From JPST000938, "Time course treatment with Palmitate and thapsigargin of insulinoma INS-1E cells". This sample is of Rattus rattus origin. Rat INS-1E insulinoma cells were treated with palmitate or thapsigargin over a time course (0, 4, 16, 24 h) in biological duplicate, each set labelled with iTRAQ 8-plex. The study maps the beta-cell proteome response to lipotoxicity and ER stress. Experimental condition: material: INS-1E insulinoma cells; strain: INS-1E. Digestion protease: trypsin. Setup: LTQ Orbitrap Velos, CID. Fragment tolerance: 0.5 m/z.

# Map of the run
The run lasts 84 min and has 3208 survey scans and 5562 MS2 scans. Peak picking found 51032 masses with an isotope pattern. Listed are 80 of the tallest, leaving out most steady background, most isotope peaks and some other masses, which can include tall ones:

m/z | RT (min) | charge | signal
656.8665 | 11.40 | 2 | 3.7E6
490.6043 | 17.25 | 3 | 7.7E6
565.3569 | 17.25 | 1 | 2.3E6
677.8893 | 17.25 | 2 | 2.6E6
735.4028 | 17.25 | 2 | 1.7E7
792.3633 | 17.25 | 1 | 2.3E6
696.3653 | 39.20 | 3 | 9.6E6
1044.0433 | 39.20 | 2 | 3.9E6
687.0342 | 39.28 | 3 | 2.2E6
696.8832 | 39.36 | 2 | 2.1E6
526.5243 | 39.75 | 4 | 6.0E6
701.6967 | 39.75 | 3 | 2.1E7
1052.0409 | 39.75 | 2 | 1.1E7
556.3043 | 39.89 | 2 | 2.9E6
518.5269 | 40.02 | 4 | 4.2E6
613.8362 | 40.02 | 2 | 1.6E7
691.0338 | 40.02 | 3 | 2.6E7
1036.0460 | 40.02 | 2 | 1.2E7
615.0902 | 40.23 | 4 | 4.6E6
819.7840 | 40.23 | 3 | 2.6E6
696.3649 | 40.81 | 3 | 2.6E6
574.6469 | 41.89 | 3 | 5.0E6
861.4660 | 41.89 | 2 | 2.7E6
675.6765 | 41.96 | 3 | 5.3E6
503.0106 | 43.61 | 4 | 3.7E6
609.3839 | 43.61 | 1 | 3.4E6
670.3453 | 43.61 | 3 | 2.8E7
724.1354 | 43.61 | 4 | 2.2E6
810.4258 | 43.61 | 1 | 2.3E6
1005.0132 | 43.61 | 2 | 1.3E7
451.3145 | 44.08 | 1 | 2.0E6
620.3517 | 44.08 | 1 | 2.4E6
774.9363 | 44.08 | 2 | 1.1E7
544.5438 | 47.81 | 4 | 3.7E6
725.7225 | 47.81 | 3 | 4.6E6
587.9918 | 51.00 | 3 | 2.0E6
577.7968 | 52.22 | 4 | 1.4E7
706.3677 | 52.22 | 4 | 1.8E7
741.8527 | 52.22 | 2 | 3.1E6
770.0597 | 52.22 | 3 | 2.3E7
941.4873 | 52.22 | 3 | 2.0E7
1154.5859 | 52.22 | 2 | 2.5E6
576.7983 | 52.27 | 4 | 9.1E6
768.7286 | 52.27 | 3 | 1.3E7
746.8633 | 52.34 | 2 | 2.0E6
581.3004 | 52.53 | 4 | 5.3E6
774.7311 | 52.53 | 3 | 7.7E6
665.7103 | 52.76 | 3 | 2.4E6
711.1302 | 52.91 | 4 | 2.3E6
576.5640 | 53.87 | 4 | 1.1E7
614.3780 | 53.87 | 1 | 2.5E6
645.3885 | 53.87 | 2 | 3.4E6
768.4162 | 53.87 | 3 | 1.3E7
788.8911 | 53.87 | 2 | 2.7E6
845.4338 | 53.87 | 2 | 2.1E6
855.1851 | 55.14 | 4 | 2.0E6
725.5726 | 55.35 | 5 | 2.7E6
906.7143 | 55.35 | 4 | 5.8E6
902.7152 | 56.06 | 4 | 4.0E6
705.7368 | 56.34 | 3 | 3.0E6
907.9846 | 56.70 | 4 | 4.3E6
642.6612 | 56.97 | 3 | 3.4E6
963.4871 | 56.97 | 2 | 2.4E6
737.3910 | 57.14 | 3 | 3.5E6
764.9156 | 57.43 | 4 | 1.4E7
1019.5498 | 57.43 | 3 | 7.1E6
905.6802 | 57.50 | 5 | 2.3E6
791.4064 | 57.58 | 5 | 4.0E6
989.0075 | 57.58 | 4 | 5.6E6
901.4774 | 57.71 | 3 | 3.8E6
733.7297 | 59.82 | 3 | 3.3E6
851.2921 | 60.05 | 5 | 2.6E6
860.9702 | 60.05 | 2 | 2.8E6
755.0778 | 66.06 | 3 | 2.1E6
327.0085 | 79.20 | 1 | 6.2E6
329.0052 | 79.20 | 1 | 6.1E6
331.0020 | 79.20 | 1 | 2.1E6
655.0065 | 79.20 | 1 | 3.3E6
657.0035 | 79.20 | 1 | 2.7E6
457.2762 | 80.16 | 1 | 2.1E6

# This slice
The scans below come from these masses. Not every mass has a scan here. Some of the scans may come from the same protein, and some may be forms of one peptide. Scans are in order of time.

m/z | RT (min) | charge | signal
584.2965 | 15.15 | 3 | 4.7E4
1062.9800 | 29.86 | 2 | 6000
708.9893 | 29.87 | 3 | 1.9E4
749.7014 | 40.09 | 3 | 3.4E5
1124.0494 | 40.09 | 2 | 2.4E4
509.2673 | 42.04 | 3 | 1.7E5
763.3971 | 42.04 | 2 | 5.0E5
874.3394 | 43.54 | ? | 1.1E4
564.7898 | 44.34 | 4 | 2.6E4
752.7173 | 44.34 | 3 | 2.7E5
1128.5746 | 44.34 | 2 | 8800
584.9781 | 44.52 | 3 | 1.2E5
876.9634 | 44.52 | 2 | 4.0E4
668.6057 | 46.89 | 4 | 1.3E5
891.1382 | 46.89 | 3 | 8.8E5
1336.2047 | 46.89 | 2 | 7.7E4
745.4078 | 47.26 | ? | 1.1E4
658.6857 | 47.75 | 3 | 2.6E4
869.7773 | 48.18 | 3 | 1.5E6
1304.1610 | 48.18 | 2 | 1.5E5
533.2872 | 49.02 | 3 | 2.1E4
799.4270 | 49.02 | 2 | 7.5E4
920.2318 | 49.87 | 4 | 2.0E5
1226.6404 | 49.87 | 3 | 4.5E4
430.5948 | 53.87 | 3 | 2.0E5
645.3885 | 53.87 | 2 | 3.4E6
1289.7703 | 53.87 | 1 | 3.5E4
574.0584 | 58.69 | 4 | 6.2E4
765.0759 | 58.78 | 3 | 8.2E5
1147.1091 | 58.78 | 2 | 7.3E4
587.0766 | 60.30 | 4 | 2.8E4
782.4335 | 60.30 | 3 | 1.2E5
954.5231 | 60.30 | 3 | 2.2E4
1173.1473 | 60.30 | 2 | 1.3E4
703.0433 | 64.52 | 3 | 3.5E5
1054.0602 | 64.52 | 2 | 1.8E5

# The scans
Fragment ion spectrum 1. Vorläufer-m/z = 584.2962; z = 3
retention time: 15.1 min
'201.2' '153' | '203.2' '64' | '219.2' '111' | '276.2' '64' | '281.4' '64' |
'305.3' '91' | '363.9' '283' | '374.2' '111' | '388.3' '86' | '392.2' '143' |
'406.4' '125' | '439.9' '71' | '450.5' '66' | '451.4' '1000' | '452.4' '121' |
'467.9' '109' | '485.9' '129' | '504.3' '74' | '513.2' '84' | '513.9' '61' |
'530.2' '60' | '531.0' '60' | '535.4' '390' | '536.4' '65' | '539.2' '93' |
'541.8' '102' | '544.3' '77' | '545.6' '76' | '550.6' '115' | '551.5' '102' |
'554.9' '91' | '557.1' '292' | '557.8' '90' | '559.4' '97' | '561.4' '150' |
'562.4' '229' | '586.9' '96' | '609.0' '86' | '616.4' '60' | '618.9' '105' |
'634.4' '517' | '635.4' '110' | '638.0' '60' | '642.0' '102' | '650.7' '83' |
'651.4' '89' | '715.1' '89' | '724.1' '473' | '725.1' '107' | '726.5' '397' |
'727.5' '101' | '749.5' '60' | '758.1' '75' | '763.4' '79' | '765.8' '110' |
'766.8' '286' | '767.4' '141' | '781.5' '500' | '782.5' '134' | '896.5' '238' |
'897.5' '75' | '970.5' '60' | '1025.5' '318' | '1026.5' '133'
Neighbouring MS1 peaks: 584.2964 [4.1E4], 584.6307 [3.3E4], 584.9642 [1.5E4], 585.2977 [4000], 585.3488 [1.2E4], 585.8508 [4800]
Candidates:
- [+304.2054]-TEVM[+15.9949]DEM[+15.9949]QK[+304.2054] (99%)
Protein: Serine/threonine-protein kinase SIK3 (Sik3, M0RD40, Rattus norvegicus)
Labelled peaks: 363.9 y3 2+ | 406.4 b1 | 439.9 b5-H2O 2+ | 451.4 y1 | 452.4 y1 isotope | 485.9 y5 2+ | 504.3 b6-H2O 2+ | 513.2 b6 2+ | 535.4 b2 | 536.4 b2 isotope | 559.4 y6 2+ | 562.4 y2-NH3 | 586.9 b7 2+ | 609.0 y7 2+ | 616.4 b3-H2O | 634.4 b3 | 635.4 b3 isotope | 642.0 b8-H2O 2+ | 726.5 y3 | 727.5 y3 isotope | 781.5 b4 | 782.5 b4 isotope | 896.5 b5 | 897.5 b5 isotope | 970.5 y5 | 1025.5 b6 | 1026.5 b6 isotope

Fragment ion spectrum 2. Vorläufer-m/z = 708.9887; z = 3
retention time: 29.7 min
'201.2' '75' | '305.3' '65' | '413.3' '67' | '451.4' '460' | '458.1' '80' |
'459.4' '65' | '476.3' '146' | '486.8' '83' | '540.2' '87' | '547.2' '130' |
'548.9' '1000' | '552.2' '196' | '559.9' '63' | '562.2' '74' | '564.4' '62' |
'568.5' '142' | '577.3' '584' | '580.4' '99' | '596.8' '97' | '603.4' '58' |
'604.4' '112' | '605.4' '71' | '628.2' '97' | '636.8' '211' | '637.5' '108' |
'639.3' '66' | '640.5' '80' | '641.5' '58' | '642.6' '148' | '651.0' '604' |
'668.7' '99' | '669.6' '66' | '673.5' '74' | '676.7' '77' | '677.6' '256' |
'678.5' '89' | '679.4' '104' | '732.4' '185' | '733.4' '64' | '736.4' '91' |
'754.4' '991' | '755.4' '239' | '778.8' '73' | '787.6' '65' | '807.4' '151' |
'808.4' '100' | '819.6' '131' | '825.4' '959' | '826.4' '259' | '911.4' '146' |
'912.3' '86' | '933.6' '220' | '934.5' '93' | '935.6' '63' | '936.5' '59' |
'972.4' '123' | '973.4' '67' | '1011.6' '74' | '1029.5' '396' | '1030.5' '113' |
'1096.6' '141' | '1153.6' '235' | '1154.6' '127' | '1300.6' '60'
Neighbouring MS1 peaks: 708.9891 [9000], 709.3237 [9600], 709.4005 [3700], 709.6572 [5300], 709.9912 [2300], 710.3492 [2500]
Candidates:
- [+304.2054]-GNAGQSNYGFAN[+0.9840]STM[+15.9949]ER (95%)
Protein: Fatty acid synthase (Fasn, P12785, Rattus norvegicus)
Labelled peaks: 413.3 y7 2+ | 451.4 y3 | 476.3 b2 | 486.8 y8 2+ | 547.2 b3 | 548.9 b8 2+ | 552.2 y4 | 568.5 b9-H2O 2+ | 577.3 b9 2+ | 596.8 y10 2+ | 604.4 b4 | 639.3 y5 | 651.0 b10 2+ | 677.6 b11-H2O 2+ | 732.4 b5 | 733.4 b5 isotope | 736.4 y6-H2O | 754.4 y6 | 755.4 y6 isotope | 787.6 b13 2+ | 807.4 y7-H2O | 808.4 y7-H2O isotope | 819.6 b6 | 825.4 y7 | 826.4 y7 isotope | 911.4 b15 2+ | 933.6 b7 | 934.5 b7 isotope | 972.4 y8 | 973.4 y8 isotope | 1011.6 y9-H2O | 1029.5 y9 | 1030.5 y9 isotope | 1096.6 b8 | 1153.6 b9 | 1154.6 b9 isotope | 1300.6 b10

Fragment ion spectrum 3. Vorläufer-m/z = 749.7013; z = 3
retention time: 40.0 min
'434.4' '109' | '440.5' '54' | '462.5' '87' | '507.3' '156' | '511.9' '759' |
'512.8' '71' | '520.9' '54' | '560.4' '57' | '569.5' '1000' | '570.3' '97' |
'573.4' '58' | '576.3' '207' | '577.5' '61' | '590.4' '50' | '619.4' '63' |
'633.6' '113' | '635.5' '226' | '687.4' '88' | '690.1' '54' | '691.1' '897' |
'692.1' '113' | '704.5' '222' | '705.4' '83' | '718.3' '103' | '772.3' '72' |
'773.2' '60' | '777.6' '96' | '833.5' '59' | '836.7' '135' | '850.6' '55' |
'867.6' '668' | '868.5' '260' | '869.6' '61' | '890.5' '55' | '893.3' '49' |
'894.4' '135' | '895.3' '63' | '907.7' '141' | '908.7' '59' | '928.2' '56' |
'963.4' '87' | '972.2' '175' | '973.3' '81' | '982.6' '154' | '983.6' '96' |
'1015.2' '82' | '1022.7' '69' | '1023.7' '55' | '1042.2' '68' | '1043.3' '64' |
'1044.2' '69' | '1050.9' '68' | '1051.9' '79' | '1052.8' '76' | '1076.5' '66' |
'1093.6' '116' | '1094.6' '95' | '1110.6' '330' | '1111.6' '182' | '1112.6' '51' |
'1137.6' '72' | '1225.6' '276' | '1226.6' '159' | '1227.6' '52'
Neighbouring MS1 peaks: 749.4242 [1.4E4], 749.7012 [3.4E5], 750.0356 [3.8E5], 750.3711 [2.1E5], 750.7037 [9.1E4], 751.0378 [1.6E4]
Candidates:
- [+304.2054]-ERFGIDDQDYQNSVTR (99%)
Protein: Phosphatidylinositol 5-phosphate 4-kinase type-2 beta (Pip4k2b, O88377, Rattus norvegicus)
Labelled peaks: 434.4 b1 | 511.9 b6 2+ | 569.5 b7 2+ | 576.3 y5 | 577.5 y5 isotope | 590.4 b2 | 633.6 b8 2+ | 687.4 y6-NH3 | 691.1 b9 2+ | 704.5 y6 | 705.4 y6 isotope | 777.6 b4-NH3 | 836.7 b11 2+ | 850.6 y7-NH3 | 867.6 y7 | 868.5 y7 isotope | 907.7 y15 2+ or b5 | 982.6 y8 | 983.6 y8 isotope | 1022.7 b6 | 1023.7 b6 isotope | 1093.6 y9-NH3 | 1094.6 y9-NH3 isotope | 1110.6 y9 | 1111.6 y9 isotope | 1137.6 b7 | 1225.6 y10 | 1226.6 y10 isotope

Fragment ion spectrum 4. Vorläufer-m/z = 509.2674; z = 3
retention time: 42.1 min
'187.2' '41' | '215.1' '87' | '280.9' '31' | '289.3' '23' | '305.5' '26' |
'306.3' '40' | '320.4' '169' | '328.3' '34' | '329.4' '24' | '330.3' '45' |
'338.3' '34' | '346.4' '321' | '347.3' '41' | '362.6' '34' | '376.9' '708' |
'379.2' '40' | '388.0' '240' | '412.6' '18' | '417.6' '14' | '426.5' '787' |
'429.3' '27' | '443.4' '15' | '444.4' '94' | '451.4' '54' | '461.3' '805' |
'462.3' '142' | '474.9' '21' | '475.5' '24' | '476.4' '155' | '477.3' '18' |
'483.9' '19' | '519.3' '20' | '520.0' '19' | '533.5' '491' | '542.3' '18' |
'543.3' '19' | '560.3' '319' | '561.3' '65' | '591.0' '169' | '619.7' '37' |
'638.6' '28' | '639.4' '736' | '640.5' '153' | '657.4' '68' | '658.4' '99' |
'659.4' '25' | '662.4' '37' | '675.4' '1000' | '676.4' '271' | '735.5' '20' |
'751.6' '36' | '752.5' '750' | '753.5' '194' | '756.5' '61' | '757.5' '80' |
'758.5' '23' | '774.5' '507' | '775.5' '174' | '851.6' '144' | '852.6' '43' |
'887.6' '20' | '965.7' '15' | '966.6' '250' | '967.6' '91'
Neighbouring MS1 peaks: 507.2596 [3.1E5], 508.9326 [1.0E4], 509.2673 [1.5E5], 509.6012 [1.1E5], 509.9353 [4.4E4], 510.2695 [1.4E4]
Candidates:
- [+304.2054]-GNYLVDVDGNR (99%)
Protein: 4-aminobutyrate aminotransferase, mitochondrial (Abat, P50554, Rattus norvegicus)
Labelled peaks: 280.9 y5 2+ | 289.3 y2 | 320.4 b3 2+ | 328.3 y3-H2O | 338.3 y6 2+ | 346.4 y3 | 376.9 b4 2+ | 388.0 y7 2+ | 426.5 b5 2+ | 444.4 y8 2+ | 461.3 y4 | 462.3 y4 isotope | 474.9 b6-H2O 2+ | 476.4 b2 | 477.3 b2 isotope | 533.5 b7 2+ | 560.3 y5 | 561.3 y5 isotope | 591.0 b8 2+ | 619.7 b9 2+ | 639.4 b3 | 640.5 b3 isotope | 657.4 y6-H2O | 658.4 y6-NH3 | 659.4 y6-NH3 isotope | 675.4 y6 | 752.5 b4 | 753.5 b4 isotope | 756.5 y7-H2O | 757.5 y7-NH3 | 758.5 y7-NH3 isotope | 774.5 y7 | 775.5 y7 isotope | 851.6 b5 | 852.6 b5 isotope | 887.6 y8 | 966.6 b6 | 967.6 b6 isotope

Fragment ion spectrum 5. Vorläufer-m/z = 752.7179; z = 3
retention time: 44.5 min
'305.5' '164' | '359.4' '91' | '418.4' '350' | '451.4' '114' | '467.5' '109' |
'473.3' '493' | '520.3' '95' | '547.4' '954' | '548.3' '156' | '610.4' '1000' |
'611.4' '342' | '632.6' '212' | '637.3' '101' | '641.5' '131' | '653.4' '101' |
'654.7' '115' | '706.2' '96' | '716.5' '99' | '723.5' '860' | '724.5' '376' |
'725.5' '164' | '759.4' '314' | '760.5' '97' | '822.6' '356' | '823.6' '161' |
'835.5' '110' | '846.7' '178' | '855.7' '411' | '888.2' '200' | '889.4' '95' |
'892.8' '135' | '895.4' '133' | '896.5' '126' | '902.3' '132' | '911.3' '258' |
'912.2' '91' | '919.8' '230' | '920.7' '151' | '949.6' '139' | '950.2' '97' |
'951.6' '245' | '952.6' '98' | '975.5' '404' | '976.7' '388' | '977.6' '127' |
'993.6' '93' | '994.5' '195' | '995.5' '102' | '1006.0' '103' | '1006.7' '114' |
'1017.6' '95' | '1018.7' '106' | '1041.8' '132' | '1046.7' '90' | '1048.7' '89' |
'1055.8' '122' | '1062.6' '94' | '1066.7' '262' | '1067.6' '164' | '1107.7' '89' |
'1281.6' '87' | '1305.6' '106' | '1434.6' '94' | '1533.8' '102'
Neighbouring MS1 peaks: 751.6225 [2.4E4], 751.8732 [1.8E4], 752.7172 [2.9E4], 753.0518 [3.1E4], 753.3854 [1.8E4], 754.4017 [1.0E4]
Candidates:
- [+304.2054]-IEPDSESQDEVIHNIAR (99%)
Protein: BH3-interacting domain death agonist (Bid, Q9JLT6, Rattus norvegicus)
Labelled peaks: 359.4 y3 | 418.4 b1 | 467.5 y8-H2O 2+ | 473.3 y4 | 547.4 b2 | 548.3 b2 isotope | 610.4 y5 | 611.4 y5 isotope | 641.5 y11 2+ | 653.4 b9 2+ | 706.2 y12 2+ | 723.5 y6 | 724.5 y6 isotope | 759.4 b4 | 760.5 b4 isotope | 822.6 y7 | 823.6 y7 isotope | 855.7 y15 2+ | 892.8 b13 2+ | 949.6 b14 2+ | 951.6 y8 | 952.6 y8 isotope | 975.5 b6 | 1006.0 b15 2+ | 1041.8 b16 2+ | 1062.6 b7 | 1066.7 y9 | 1067.6 y9 isotope | 1281.6 y11 | 1305.6 b9 | 1434.6 b10 | 1533.8 b11

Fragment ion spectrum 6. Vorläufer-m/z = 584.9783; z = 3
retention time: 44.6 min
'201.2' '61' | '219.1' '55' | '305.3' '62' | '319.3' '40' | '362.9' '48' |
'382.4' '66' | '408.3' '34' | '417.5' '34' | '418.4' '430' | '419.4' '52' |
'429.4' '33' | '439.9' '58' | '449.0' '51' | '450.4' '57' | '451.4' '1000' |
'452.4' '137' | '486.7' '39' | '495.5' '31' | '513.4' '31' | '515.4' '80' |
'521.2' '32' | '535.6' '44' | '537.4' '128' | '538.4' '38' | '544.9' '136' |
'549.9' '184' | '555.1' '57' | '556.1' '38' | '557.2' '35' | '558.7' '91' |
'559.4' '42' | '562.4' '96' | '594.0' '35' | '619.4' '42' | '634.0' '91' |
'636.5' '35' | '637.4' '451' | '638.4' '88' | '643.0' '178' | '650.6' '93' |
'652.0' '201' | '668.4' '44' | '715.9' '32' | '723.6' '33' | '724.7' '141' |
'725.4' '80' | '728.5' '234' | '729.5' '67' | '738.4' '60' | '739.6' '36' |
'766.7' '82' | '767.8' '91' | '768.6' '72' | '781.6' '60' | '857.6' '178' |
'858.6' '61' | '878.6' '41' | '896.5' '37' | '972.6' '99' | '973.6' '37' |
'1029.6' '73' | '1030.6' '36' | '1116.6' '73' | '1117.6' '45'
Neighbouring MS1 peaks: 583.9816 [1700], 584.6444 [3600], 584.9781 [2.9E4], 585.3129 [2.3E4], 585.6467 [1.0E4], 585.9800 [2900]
Candidates:
- [+304.2054]-LFYEDGSGEK[+304.2054] (99%)
Protein: Plexin-B2 (Plxnb2, A6K7K6, Rattus norvegicus)
Labelled peaks: 319.3 y3 2+ | 362.9 y4 2+ | 418.4 b1 | 419.4 b1 isotope | 449.0 y6 2+ | 451.4 y1 | 452.4 y1 isotope | 513.4 y7 2+ | 515.4 b6 2+ | 537.4 a2 | 549.9 b7-H2O 2+ | 558.7 b7 2+ | 562.4 y2-H2O | 619.4 y3-H2O | 637.4 y3 | 638.4 y3 isotope | 643.0 b9-H2O 2+ | 652.0 b9 2+ | 668.4 y9 2+ | 728.5 b3 | 729.5 b3 isotope | 781.6 y5 | 857.6 b4 | 858.6 b4 isotope | 878.6 y6-H2O | 896.5 y6 | 972.6 b5 | 973.6 b5 isotope | 1029.6 b6 | 1030.6 b6 isotope | 1116.6 b7 | 1117.6 b7 isotope

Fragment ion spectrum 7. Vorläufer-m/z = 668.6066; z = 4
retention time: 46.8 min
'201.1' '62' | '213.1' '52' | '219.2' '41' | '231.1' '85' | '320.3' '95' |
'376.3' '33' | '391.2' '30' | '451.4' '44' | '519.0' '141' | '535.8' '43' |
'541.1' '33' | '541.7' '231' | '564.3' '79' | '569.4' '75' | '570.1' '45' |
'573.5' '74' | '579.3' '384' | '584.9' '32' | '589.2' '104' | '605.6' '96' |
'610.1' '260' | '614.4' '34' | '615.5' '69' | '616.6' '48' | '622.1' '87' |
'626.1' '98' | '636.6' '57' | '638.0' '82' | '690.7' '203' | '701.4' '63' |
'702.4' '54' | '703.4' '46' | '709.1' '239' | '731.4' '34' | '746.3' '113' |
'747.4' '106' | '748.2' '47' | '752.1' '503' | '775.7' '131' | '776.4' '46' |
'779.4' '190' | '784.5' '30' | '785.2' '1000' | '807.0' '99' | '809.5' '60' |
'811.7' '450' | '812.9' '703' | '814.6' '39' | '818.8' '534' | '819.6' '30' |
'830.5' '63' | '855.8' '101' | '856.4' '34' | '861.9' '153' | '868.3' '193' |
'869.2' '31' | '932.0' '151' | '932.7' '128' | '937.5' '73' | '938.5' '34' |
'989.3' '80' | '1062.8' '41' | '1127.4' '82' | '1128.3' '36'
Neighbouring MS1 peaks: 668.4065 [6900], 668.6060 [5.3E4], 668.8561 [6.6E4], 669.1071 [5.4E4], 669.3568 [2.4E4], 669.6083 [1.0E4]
Candidates:
- [+304.2054]-AK[+304.2054]EVTLENQLQNM[+15.9949]EVTEA (99%)
Protein: Serine--tRNA ligase, cytoplasmic (Sars1, Q6P799, Rattus norvegicus)
Labelled peaks: 201.1 y2-H2O | 219.2 y2 | 320.3 y3 | 376.3 b1 | 519.0 b4 2+ | 569.4 b5 2+ | 626.1 b6 2+ | 690.7 b7 2+ | 811.7 b9 2+ | 868.3 b10 2+ | 932.0 b11 2+ | 989.3 b12 2+ | 1062.8 b13 2+ | 1127.4 b14 2+

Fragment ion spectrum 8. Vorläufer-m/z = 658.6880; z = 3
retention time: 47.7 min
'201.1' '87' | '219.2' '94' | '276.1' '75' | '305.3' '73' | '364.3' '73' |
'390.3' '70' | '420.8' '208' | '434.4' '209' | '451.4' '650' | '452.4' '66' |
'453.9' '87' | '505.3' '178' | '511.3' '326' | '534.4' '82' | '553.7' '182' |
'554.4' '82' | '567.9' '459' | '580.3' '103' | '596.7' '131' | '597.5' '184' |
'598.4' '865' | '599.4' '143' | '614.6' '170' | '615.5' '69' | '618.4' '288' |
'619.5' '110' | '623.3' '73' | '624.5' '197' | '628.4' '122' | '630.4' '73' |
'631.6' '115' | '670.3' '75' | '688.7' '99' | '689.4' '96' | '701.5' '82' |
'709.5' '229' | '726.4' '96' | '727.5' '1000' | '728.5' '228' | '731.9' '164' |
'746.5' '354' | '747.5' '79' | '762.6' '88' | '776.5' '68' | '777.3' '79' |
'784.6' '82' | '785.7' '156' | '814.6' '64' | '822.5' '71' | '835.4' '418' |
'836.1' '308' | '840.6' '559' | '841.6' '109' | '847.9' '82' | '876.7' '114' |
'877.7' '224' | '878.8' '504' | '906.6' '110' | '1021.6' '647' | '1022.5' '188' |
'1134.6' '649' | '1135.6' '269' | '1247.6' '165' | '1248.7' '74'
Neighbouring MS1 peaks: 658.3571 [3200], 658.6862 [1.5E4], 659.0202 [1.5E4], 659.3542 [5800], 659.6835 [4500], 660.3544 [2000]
Candidates:
- [+304.2054]-EALQC[+57.0215]DILEM[+15.9949]K[+304.2054] (99%)
Protein: GRIP and coiled-coil domain-containing protein 2 (Gcc2, D3ZZL9, Rattus norvegicus)
Labelled peaks: 364.3 y3 2+ | 420.8 y4 2+ | 434.4 b1 or y1-NH3 | 451.4 y1 | 452.4 y1 isotope | 453.9 b5 2+ | 505.3 b2 | 511.3 b6 2+ | 567.9 b7 2+ | 598.4 y2 | 599.4 y2 isotope | 618.4 b3 | 619.5 b3 isotope | 624.5 b8 2+ | 709.5 y3-H2O | 726.4 y9-H2O 2+ | 727.5 y3 | 746.5 b4 | 747.5 b4 isotope | 762.6 b10 2+ or y10-NH3 2+ | 822.5 y4-H2O | 840.6 y4 | 841.6 y4 isotope | 906.6 b5 | 1021.6 b6 | 1022.5 b6 isotope | 1134.6 b7 | 1135.6 b7 isotope | 1247.6 b8 | 1248.7 b8 isotope

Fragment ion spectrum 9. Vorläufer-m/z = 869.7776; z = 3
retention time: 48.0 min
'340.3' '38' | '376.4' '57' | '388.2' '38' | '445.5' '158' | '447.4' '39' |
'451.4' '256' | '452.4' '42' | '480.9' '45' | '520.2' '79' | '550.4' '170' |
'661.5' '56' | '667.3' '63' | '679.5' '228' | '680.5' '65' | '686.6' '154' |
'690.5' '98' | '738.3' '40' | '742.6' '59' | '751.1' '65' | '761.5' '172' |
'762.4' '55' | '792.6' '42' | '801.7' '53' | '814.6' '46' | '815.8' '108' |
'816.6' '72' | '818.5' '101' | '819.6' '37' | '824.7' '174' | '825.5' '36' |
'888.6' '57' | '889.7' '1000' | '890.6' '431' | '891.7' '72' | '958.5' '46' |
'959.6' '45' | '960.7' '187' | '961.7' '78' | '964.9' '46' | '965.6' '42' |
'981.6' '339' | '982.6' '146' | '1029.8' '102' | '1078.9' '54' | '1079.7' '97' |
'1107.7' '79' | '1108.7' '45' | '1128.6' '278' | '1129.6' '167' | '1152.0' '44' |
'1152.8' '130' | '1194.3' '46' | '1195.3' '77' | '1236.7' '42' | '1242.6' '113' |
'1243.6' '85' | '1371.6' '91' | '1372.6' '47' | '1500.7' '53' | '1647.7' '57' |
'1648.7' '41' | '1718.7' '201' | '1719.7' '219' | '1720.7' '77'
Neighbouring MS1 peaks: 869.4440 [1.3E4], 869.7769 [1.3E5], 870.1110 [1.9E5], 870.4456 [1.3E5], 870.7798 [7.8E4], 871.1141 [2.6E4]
Candidates:
- [+304.2054]-AANEAGYFNEEM[+15.9949]APIEVK[+304.2054] (99%)
Protein: 3-ketoacyl-CoA thiolase, mitochondrial (Acaa2, P13437, Rattus norvegicus)
Labelled peaks: 340.3 y3 2+ | 376.4 b1 | 445.5 y5 2+ | 447.4 b2 | 451.4 y1 | 452.4 y1 isotope | 480.9 y6 2+ | 550.4 y2 | 661.5 y3-H2O | 679.5 y3 | 680.5 y3 isotope | 686.6 b10 2+ | 690.5 b4 | 751.1 b11 2+ | 761.5 b5 | 762.4 b5 isotope | 792.6 y4 | 818.5 b6 | 819.6 b6 isotope | 824.7 b12 2+ | 889.7 y5 | 890.6 y5 isotope | 960.7 y6 | 961.7 y6 isotope | 981.6 b7 | 982.6 b7 isotope | 1029.8 b16 2+ | 1107.7 y7 | 1108.7 y7 isotope | 1128.6 b8 | 1129.6 b8 isotope | 1236.7 y8 | 1242.6 b9 | 1243.6 b9 isotope | 1371.6 b10 | 1372.6 b10 isotope | 1500.7 b11 | 1647.7 b12 | 1648.7 b12 isotope | 1718.7 b13 | 1719.7 b13 isotope

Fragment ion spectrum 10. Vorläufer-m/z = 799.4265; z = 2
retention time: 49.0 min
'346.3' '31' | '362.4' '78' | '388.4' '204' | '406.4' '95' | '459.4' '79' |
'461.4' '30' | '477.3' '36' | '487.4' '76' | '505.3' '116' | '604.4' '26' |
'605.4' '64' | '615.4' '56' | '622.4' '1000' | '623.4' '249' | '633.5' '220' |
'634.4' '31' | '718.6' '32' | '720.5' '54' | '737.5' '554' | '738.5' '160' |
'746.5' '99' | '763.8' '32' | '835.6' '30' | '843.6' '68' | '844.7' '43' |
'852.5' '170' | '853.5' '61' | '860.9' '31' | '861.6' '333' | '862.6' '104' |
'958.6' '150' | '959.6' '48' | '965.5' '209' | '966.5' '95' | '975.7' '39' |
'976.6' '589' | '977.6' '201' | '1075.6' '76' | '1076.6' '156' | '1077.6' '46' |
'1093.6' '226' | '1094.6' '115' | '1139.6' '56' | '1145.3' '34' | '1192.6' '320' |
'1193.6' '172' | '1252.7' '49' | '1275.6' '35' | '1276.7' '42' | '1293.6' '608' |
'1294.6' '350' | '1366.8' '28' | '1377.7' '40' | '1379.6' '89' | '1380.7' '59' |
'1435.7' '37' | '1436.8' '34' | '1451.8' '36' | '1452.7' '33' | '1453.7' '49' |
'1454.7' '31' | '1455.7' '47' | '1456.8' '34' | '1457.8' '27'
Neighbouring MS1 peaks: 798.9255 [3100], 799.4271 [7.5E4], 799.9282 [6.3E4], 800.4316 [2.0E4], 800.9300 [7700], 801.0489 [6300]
Candidates:
- [+304.2054]-TVQLDDYLNGR (99%)
Protein: Gelsolin (Gsn, Q68FP1, Rattus norvegicus)
Labelled peaks: 346.3 y3 | 406.4 b1 | 459.4 y4 | 477.3 a2 | 487.4 b2-H2O | 505.3 b2 | 604.4 y5-H2O | 615.4 b3-H2O | 622.4 y5 | 623.4 y5 isotope | 633.5 b3 | 634.4 b3 isotope | 718.6 a4 | 737.5 y6 | 738.5 y6 isotope | 746.5 b4 | 843.6 b5-H2O | 852.5 y7 | 853.5 y7 isotope | 861.6 b5 | 862.6 b5 isotope | 958.6 b6-H2O | 965.5 y8 | 966.5 y8 isotope | 976.6 b6 | 977.6 b6 isotope | 1075.6 y9-H2O | 1076.6 y9-NH3 | 1077.6 y9-NH3 isotope | 1093.6 y9 | 1094.6 y9 isotope | 1139.6 b7 | 1192.6 y10 | 1193.6 y10 isotope | 1252.7 b8 | 1366.8 b9

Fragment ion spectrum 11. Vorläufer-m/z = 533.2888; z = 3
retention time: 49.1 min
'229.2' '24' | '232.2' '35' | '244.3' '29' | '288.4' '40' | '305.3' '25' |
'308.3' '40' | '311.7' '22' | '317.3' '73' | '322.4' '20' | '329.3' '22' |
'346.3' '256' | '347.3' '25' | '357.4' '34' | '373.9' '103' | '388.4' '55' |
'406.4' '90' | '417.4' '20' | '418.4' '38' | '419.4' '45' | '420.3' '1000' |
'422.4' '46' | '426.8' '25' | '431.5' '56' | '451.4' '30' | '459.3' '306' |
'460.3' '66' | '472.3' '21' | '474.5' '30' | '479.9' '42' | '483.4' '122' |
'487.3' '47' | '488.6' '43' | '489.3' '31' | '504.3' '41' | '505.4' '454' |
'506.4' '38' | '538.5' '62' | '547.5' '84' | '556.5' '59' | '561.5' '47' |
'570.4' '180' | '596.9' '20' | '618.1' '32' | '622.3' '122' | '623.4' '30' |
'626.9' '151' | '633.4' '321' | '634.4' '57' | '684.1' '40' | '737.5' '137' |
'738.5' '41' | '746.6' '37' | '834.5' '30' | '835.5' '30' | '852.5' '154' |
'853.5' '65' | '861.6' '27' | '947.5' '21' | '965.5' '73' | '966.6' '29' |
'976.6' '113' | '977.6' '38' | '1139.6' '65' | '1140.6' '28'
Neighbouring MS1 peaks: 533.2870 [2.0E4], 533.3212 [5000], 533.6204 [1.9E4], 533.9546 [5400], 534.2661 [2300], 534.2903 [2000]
The same neutral mass as scan 10, at another charge and at about the same time. The peaks in common include scan 10's b6, b7, y3, y4, y5, y6, y7 and y8.
Candidates:
- [+304.2054]-TVQLDDYLNGR (99%)
Protein: Gelsolin (Gsn, Q68FP1, Rattus norvegicus)
Labelled peaks: 232.2 y2 | 311.7 y5 2+ | 346.3 y3 | 373.9 b4 2+ | 406.4 b1 | 426.8 y7 2+ | 431.5 b5 2+ | 459.3 y4 | 460.3 y4 isotope | 483.4 y8 2+ | 487.3 b2-H2O | 505.4 b2 | 506.4 b2 isotope | 547.5 y9 2+ | 570.4 b7 2+ | 596.9 y10 2+ | 622.3 y5 | 623.4 y5 isotope | 626.9 b8 2+ | 633.4 b3 | 634.4 b3 isotope | 684.1 b9 2+ | 737.5 y6 | 738.5 y6 isotope | 746.6 b4 | 834.5 y7-H2O | 852.5 y7 | 853.5 y7 isotope | 861.6 b5 | 947.5 y8-H2O | 965.5 y8 | 966.6 y8 isotope | 976.6 b6 | 977.6 b6 isotope | 1139.6 b7 | 1140.6 b7 isotope

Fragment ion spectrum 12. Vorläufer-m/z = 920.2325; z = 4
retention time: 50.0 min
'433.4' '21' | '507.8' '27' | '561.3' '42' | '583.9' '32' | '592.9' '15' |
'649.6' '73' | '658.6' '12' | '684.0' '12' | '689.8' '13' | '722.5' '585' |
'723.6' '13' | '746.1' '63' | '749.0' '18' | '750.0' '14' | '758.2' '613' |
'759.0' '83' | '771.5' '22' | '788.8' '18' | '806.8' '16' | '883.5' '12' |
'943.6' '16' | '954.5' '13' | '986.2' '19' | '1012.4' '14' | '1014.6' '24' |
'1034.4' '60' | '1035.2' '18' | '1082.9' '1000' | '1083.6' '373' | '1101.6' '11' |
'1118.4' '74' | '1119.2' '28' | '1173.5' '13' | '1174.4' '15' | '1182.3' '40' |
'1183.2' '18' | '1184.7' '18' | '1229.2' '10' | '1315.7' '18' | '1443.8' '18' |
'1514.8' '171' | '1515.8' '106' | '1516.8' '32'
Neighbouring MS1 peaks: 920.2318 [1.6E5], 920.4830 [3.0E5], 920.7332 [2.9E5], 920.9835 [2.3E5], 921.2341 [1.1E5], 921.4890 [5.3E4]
Candidates:
- [+304.2054]-QQPIGDASTLQAPPPAPQPLPSDSLHLEPESR (90%)
Protein: TEN1 subunit of CST complex (Ten1, A0ABK0LG84, Rattus norvegicus)
Labelled peaks: 433.4 b1 | 507.8 b7 2+ | 561.3 b2 | 722.5 y20 3+ or b11 2+ | 746.1 y21 3+ | 758.2 b12 2+ | 771.5 b4 | 1014.6 b7 | 1082.9 y20 2+ or y31 3+ | 1101.6 b8 | 1118.4 y21 2+ | 1182.3 y22 2+ | 1315.7 b10 | 1443.8 b11 | 1514.8 b12 | 1515.8 b12 isotope

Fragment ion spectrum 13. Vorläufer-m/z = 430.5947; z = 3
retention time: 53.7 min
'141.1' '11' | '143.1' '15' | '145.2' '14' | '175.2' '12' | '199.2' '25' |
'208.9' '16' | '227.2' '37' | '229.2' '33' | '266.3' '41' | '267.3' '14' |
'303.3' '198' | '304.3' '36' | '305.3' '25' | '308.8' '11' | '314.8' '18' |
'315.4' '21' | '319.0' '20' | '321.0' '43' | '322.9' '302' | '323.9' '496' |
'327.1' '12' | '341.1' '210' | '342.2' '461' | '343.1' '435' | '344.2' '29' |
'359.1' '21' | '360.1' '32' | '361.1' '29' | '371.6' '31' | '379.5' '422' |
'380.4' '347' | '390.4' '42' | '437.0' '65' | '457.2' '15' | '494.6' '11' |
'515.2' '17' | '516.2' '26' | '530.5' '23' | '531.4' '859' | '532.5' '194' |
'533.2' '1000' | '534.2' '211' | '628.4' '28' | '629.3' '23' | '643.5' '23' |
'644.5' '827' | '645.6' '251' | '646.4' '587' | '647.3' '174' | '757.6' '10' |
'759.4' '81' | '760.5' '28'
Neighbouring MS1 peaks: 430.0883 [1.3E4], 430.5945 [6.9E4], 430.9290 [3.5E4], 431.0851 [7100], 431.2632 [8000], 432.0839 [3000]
Candidates:
- [+304.2054]-LLILDDQR (99%)
Protein: Glucosylceramidase (Gba1, B2RYC9, Rattus norvegicus)
Labelled peaks: 303.3 y2 | 323.9 y5 2+ | 379.5 b4 2+ | 390.4 a1 | 516.2 y4-NH3 | 531.4 b2 | 532.5 b2 isotope | 533.2 y4 | 534.2 y4 isotope | 644.5 b3 | 645.6 b3 isotope | 646.4 y5 | 647.3 y5 isotope | 757.6 b4 | 759.4 y6 | 760.5 y6 isotope

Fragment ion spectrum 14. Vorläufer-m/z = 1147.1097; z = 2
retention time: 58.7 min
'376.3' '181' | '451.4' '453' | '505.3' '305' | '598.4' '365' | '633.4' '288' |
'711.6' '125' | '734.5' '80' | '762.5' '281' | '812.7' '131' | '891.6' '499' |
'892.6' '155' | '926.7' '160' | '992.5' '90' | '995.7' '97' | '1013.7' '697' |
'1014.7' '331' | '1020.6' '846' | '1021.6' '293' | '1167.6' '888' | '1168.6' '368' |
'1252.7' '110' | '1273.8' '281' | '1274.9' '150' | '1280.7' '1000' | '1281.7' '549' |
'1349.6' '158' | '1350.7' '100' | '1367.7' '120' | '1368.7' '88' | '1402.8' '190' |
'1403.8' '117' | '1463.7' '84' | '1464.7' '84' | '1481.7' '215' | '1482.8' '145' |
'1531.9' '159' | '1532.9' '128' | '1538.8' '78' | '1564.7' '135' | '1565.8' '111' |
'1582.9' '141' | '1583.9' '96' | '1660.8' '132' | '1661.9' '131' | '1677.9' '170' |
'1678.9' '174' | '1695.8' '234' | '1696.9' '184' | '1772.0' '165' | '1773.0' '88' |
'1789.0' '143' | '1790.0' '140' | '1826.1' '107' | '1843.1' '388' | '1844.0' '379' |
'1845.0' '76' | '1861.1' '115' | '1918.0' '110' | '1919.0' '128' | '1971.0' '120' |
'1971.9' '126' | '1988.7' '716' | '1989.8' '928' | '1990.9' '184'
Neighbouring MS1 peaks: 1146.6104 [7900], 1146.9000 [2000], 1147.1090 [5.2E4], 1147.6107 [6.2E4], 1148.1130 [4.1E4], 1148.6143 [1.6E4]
Candidates:
- [+304.2054]-AEQEEEFISNTLFK[+304.2054] (99%)
Protein: Coiled-coil domain containing 6 (Ccdc6, D4AEK9, Rattus norvegicus)
Labelled peaks: 376.3 b1 | 451.4 y1 | 505.3 b2 | 598.4 y2 | 633.4 b3 | 711.6 y3 | 734.5 a4 | 762.5 b4 | 812.7 y4 | 891.6 b5 | 892.6 b5 isotope | 926.7 y5 | 992.5 a6 | 995.7 y6-H2O | 1013.7 y6 | 1014.7 y6 isotope | 1020.6 b6 | 1021.6 b6 isotope | 1167.6 b7 | 1168.6 b7 isotope | 1252.7 a8 | 1273.8 y8 | 1274.9 y8 isotope | 1280.7 b8 | 1281.7 b8 isotope | 1367.7 b9 | 1368.7 b9 isotope | 1402.8 y9 | 1403.8 y9 isotope | 1463.7 b10-H2O | 1464.7 b10-NH3 | 1481.7 b10 | 1482.8 b10 isotope | 1531.9 y10 | 1532.9 y10 isotope | 1564.7 b11-H2O | 1582.9 b11 | 1583.9 b11 isotope | 1660.8 y11 | 1661.9 y11 isotope | 1677.9 b12-H2O | 1695.8 b12 | 1696.9 b12 isotope | 1772.0 y12-NH3 | 1773.0 y12-NH3 isotope | 1789.0 y12 | 1790.0 y12 isotope | 1843.1 b13 | 1844.0 b13 isotope | 1918.0 y13 | 1919.0 y13 isotope

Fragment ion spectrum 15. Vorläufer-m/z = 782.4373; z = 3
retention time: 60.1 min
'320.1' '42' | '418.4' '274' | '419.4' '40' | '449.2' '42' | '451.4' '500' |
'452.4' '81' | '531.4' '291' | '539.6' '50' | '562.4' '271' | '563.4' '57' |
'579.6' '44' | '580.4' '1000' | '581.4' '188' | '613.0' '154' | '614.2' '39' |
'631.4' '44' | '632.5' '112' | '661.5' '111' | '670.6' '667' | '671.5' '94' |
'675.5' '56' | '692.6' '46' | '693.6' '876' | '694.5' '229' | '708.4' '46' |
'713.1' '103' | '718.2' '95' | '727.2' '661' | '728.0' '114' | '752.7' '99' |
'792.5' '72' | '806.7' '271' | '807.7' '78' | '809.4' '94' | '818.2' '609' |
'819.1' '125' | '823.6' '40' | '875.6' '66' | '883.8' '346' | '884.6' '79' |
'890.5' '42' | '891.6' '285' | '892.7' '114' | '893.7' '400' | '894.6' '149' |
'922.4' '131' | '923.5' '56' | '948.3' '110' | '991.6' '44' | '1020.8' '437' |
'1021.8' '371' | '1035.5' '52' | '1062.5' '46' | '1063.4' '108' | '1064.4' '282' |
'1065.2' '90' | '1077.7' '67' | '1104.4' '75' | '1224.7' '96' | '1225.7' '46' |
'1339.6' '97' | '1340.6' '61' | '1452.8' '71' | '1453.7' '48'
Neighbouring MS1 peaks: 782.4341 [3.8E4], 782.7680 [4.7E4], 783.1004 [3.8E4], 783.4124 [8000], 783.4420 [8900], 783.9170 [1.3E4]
Candidates:
- [+304.2054]-LLTC[+57.0215]VEGM[+15.9949]DLSLLEK[+304.2054] (99%)
Protein: TEN1 subunit of CST complex (Ten1, A0ABK0LG84, Rattus norvegicus)
Labelled peaks: 418.4 b1 | 419.4 b1 isotope | 451.4 y1 | 452.4 y1 isotope | 531.4 b2 | 539.6 b7 2+ | 562.4 y2-H2O | 580.4 y2 | 581.4 y2 isotope | 613.0 b8 2+ | 632.5 b3 | 661.5 b9-H2O 2+ | 670.6 b9 2+ | 675.5 y3-H2O | 693.6 y3 | 694.5 y3 isotope | 718.2 b10-H2O 2+ | 727.2 b10 2+ | 792.5 b4 | 806.7 y4 | 807.7 y4 isotope | 818.2 b12-H2O 2+ | 883.8 b13 2+ | 891.6 b5 | 892.7 b5 isotope | 893.7 y5 | 894.6 y5 isotope | 948.3 b14 2+ | 1020.8 b6 | 1077.7 b7 | 1224.7 b8 | 1225.7 b8 isotope | 1339.6 b9 | 1340.6 b9 isotope | 1452.8 b10 | 1453.7 b10 isotope

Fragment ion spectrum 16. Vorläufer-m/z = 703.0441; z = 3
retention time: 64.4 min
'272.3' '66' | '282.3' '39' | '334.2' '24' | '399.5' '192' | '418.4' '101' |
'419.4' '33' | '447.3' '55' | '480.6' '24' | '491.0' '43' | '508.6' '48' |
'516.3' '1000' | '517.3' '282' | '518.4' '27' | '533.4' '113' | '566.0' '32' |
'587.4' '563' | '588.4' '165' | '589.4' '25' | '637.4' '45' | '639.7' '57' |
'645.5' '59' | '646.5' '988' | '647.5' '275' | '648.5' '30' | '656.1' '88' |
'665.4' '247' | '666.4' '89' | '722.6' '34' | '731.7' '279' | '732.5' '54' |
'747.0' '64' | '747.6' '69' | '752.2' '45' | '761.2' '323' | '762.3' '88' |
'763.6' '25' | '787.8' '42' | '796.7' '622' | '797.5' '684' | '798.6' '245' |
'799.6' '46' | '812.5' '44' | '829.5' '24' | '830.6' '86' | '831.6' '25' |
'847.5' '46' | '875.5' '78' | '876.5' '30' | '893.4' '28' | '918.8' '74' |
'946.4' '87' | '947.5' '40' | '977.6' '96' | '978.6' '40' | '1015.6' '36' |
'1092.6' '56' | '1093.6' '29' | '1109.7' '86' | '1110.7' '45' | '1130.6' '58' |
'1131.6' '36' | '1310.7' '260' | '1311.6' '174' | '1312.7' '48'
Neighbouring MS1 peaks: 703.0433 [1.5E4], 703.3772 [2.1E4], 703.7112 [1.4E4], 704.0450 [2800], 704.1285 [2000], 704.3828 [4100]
Candidates:
- [+304.2054]-IDIPSFDW[+31.9898]PIAPFPR (90%)
Protein: 4-aminobutyrate aminotransferase, mitochondrial (Abat, P50554, Rattus norvegicus)
Labelled peaks: 272.3 y2 | 399.5 y7 2+ | 418.4 b1 | 508.6 y8 2+ | 516.3 y4 | 517.3 y4 isotope | 533.4 b2 | 566.0 y9 2+ | 587.4 y5 | 588.4 y5 isotope | 646.5 b3 | 647.5 b3 isotope | 656.1 b8 2+ | 731.7 y12 2+ | 761.2 b10 2+ | 796.7 b11 2+ | 797.5 y7 | 798.6 y7 isotope | 812.5 b5-H2O | 830.6 b5 | 831.6 b5 isotope | 977.6 b6 | 978.6 b6 isotope | 1015.6 y8 | 1092.6 b7 | 1093.6 b7 isotope | 1130.6 y9 | 1131.6 y9 isotope | 1310.7 b8 | 1311.6 b8 isotope

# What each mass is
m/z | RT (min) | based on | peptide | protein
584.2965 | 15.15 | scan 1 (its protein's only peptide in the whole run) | [+304.2054]-TEVM[+15.9949]DEM[+15.9949]QK[+304.2054] | Sik3 (rests on one peptide)
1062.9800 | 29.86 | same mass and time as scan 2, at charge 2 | [+304.2054]-GNAGQSNYGFAN[+0.9840]STM[+15.9949]ER | Fasn
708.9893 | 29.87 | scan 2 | [+304.2054]-GNAGQSNYGFAN[+0.9840]STM[+15.9949]ER | Fasn
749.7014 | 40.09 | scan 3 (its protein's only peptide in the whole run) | [+304.2054]-ERFGIDDQDYQNSVTR | Pip4k2b (rests on one peptide)
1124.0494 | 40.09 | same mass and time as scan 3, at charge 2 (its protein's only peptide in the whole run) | [+304.2054]-ERFGIDDQDYQNSVTR | Pip4k2b (rests on one peptide)
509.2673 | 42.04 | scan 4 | [+304.2054]-GNYLVDVDGNR | Abat
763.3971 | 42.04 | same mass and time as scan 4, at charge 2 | [+304.2054]-GNYLVDVDGNR | Abat
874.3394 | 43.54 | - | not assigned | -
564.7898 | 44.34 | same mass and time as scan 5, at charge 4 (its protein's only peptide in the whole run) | [+304.2054]-IEPDSESQDEVIHNIAR | Bid (rests on one peptide)
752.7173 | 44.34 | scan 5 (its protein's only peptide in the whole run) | [+304.2054]-IEPDSESQDEVIHNIAR | Bid (rests on one peptide)
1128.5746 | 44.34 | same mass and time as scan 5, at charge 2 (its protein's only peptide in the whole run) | [+304.2054]-IEPDSESQDEVIHNIAR | Bid (rests on one peptide)
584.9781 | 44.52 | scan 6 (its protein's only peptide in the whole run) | [+304.2054]-LFYEDGSGEK[+304.2054] | Plxnb2 (rests on one peptide)
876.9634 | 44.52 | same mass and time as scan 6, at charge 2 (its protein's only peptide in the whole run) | [+304.2054]-LFYEDGSGEK[+304.2054] | Plxnb2 (rests on one peptide)
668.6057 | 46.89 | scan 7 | [+304.2054]-AK[+304.2054]EVTLENQLQNM[+15.9949]EVTEA | Sars1
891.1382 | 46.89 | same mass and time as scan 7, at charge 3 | [+304.2054]-AK[+304.2054]EVTLENQLQNM[+15.9949]EVTEA | Sars1
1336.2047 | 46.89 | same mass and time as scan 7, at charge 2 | [+304.2054]-AK[+304.2054]EVTLENQLQNM[+15.9949]EVTEA | Sars1
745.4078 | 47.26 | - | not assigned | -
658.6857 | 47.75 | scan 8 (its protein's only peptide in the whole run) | [+304.2054]-EALQC[+57.0215]DILEM[+15.9949]K[+304.2054] | Gcc2 (rests on one peptide)
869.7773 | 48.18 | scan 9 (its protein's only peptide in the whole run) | [+304.2054]-AANEAGYFNEEM[+15.9949]APIEVK[+304.2054] | Acaa2 (rests on one peptide)
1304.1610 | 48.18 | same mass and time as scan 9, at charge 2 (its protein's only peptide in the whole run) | [+304.2054]-AANEAGYFNEEM[+15.9949]APIEVK[+304.2054] | Acaa2 (rests on one peptide)
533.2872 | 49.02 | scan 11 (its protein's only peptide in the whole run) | [+304.2054]-TVQLDDYLNGR | Gsn (rests on one peptide)
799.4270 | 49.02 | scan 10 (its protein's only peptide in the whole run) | [+304.2054]-TVQLDDYLNGR | Gsn (rests on one peptide)
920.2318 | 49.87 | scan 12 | [+304.2054]-QQPIGDASTLQAPPPAPQPLPSDSLHLEPESR | Ten1
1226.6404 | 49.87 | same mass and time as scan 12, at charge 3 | [+304.2054]-QQPIGDASTLQAPPPAPQPLPSDSLHLEPESR | Ten1
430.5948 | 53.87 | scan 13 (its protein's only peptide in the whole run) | [+304.2054]-LLILDDQR | Gba1 (rests on one peptide)
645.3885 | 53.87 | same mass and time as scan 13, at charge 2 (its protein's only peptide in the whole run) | [+304.2054]-LLILDDQR | Gba1 (rests on one peptide)
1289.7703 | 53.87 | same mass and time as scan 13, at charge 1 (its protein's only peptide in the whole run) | [+304.2054]-LLILDDQR | Gba1 (rests on one peptide)
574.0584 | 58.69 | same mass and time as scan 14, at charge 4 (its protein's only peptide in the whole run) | [+304.2054]-AEQEEEFISNTLFK[+304.2054] | Ccdc6 (rests on one peptide)
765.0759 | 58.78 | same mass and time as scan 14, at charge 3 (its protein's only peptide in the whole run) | [+304.2054]-AEQEEEFISNTLFK[+304.2054] | Ccdc6 (rests on one peptide)
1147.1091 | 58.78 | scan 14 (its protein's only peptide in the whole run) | [+304.2054]-AEQEEEFISNTLFK[+304.2054] | Ccdc6 (rests on one peptide)
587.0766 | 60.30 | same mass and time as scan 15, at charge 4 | [+304.2054]-LLTC[+57.0215]VEGM[+15.9949]DLSLLEK[+304.2054] | Ten1
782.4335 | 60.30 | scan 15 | [+304.2054]-LLTC[+57.0215]VEGM[+15.9949]DLSLLEK[+304.2054] | Ten1
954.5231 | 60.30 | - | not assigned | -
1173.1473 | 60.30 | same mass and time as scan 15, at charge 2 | [+304.2054]-LLTC[+57.0215]VEGM[+15.9949]DLSLLEK[+304.2054] | Ten1
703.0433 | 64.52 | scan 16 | [+304.2054]-IDIPSFDW[+31.9898]PIAPFPR | Abat
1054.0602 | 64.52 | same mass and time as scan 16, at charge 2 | [+304.2054]-IDIPSFDW[+31.9898]PIAPFPR | Abat

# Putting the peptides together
- Scans 4 and 16: 2 peptides of 4-aminobutyrate aminotransferase, mitochondrial (Abat, P50554, Rattus norvegicus). These scans cover residues 82-92 and 236-250 of its 500 residues.
- Scans 12 and 15: 2 peptides of TEN1 subunit of CST complex (Ten1, A0ABK0LG84, Rattus norvegicus). These scans cover residues 92-106 and 119-150 of its 189 residues.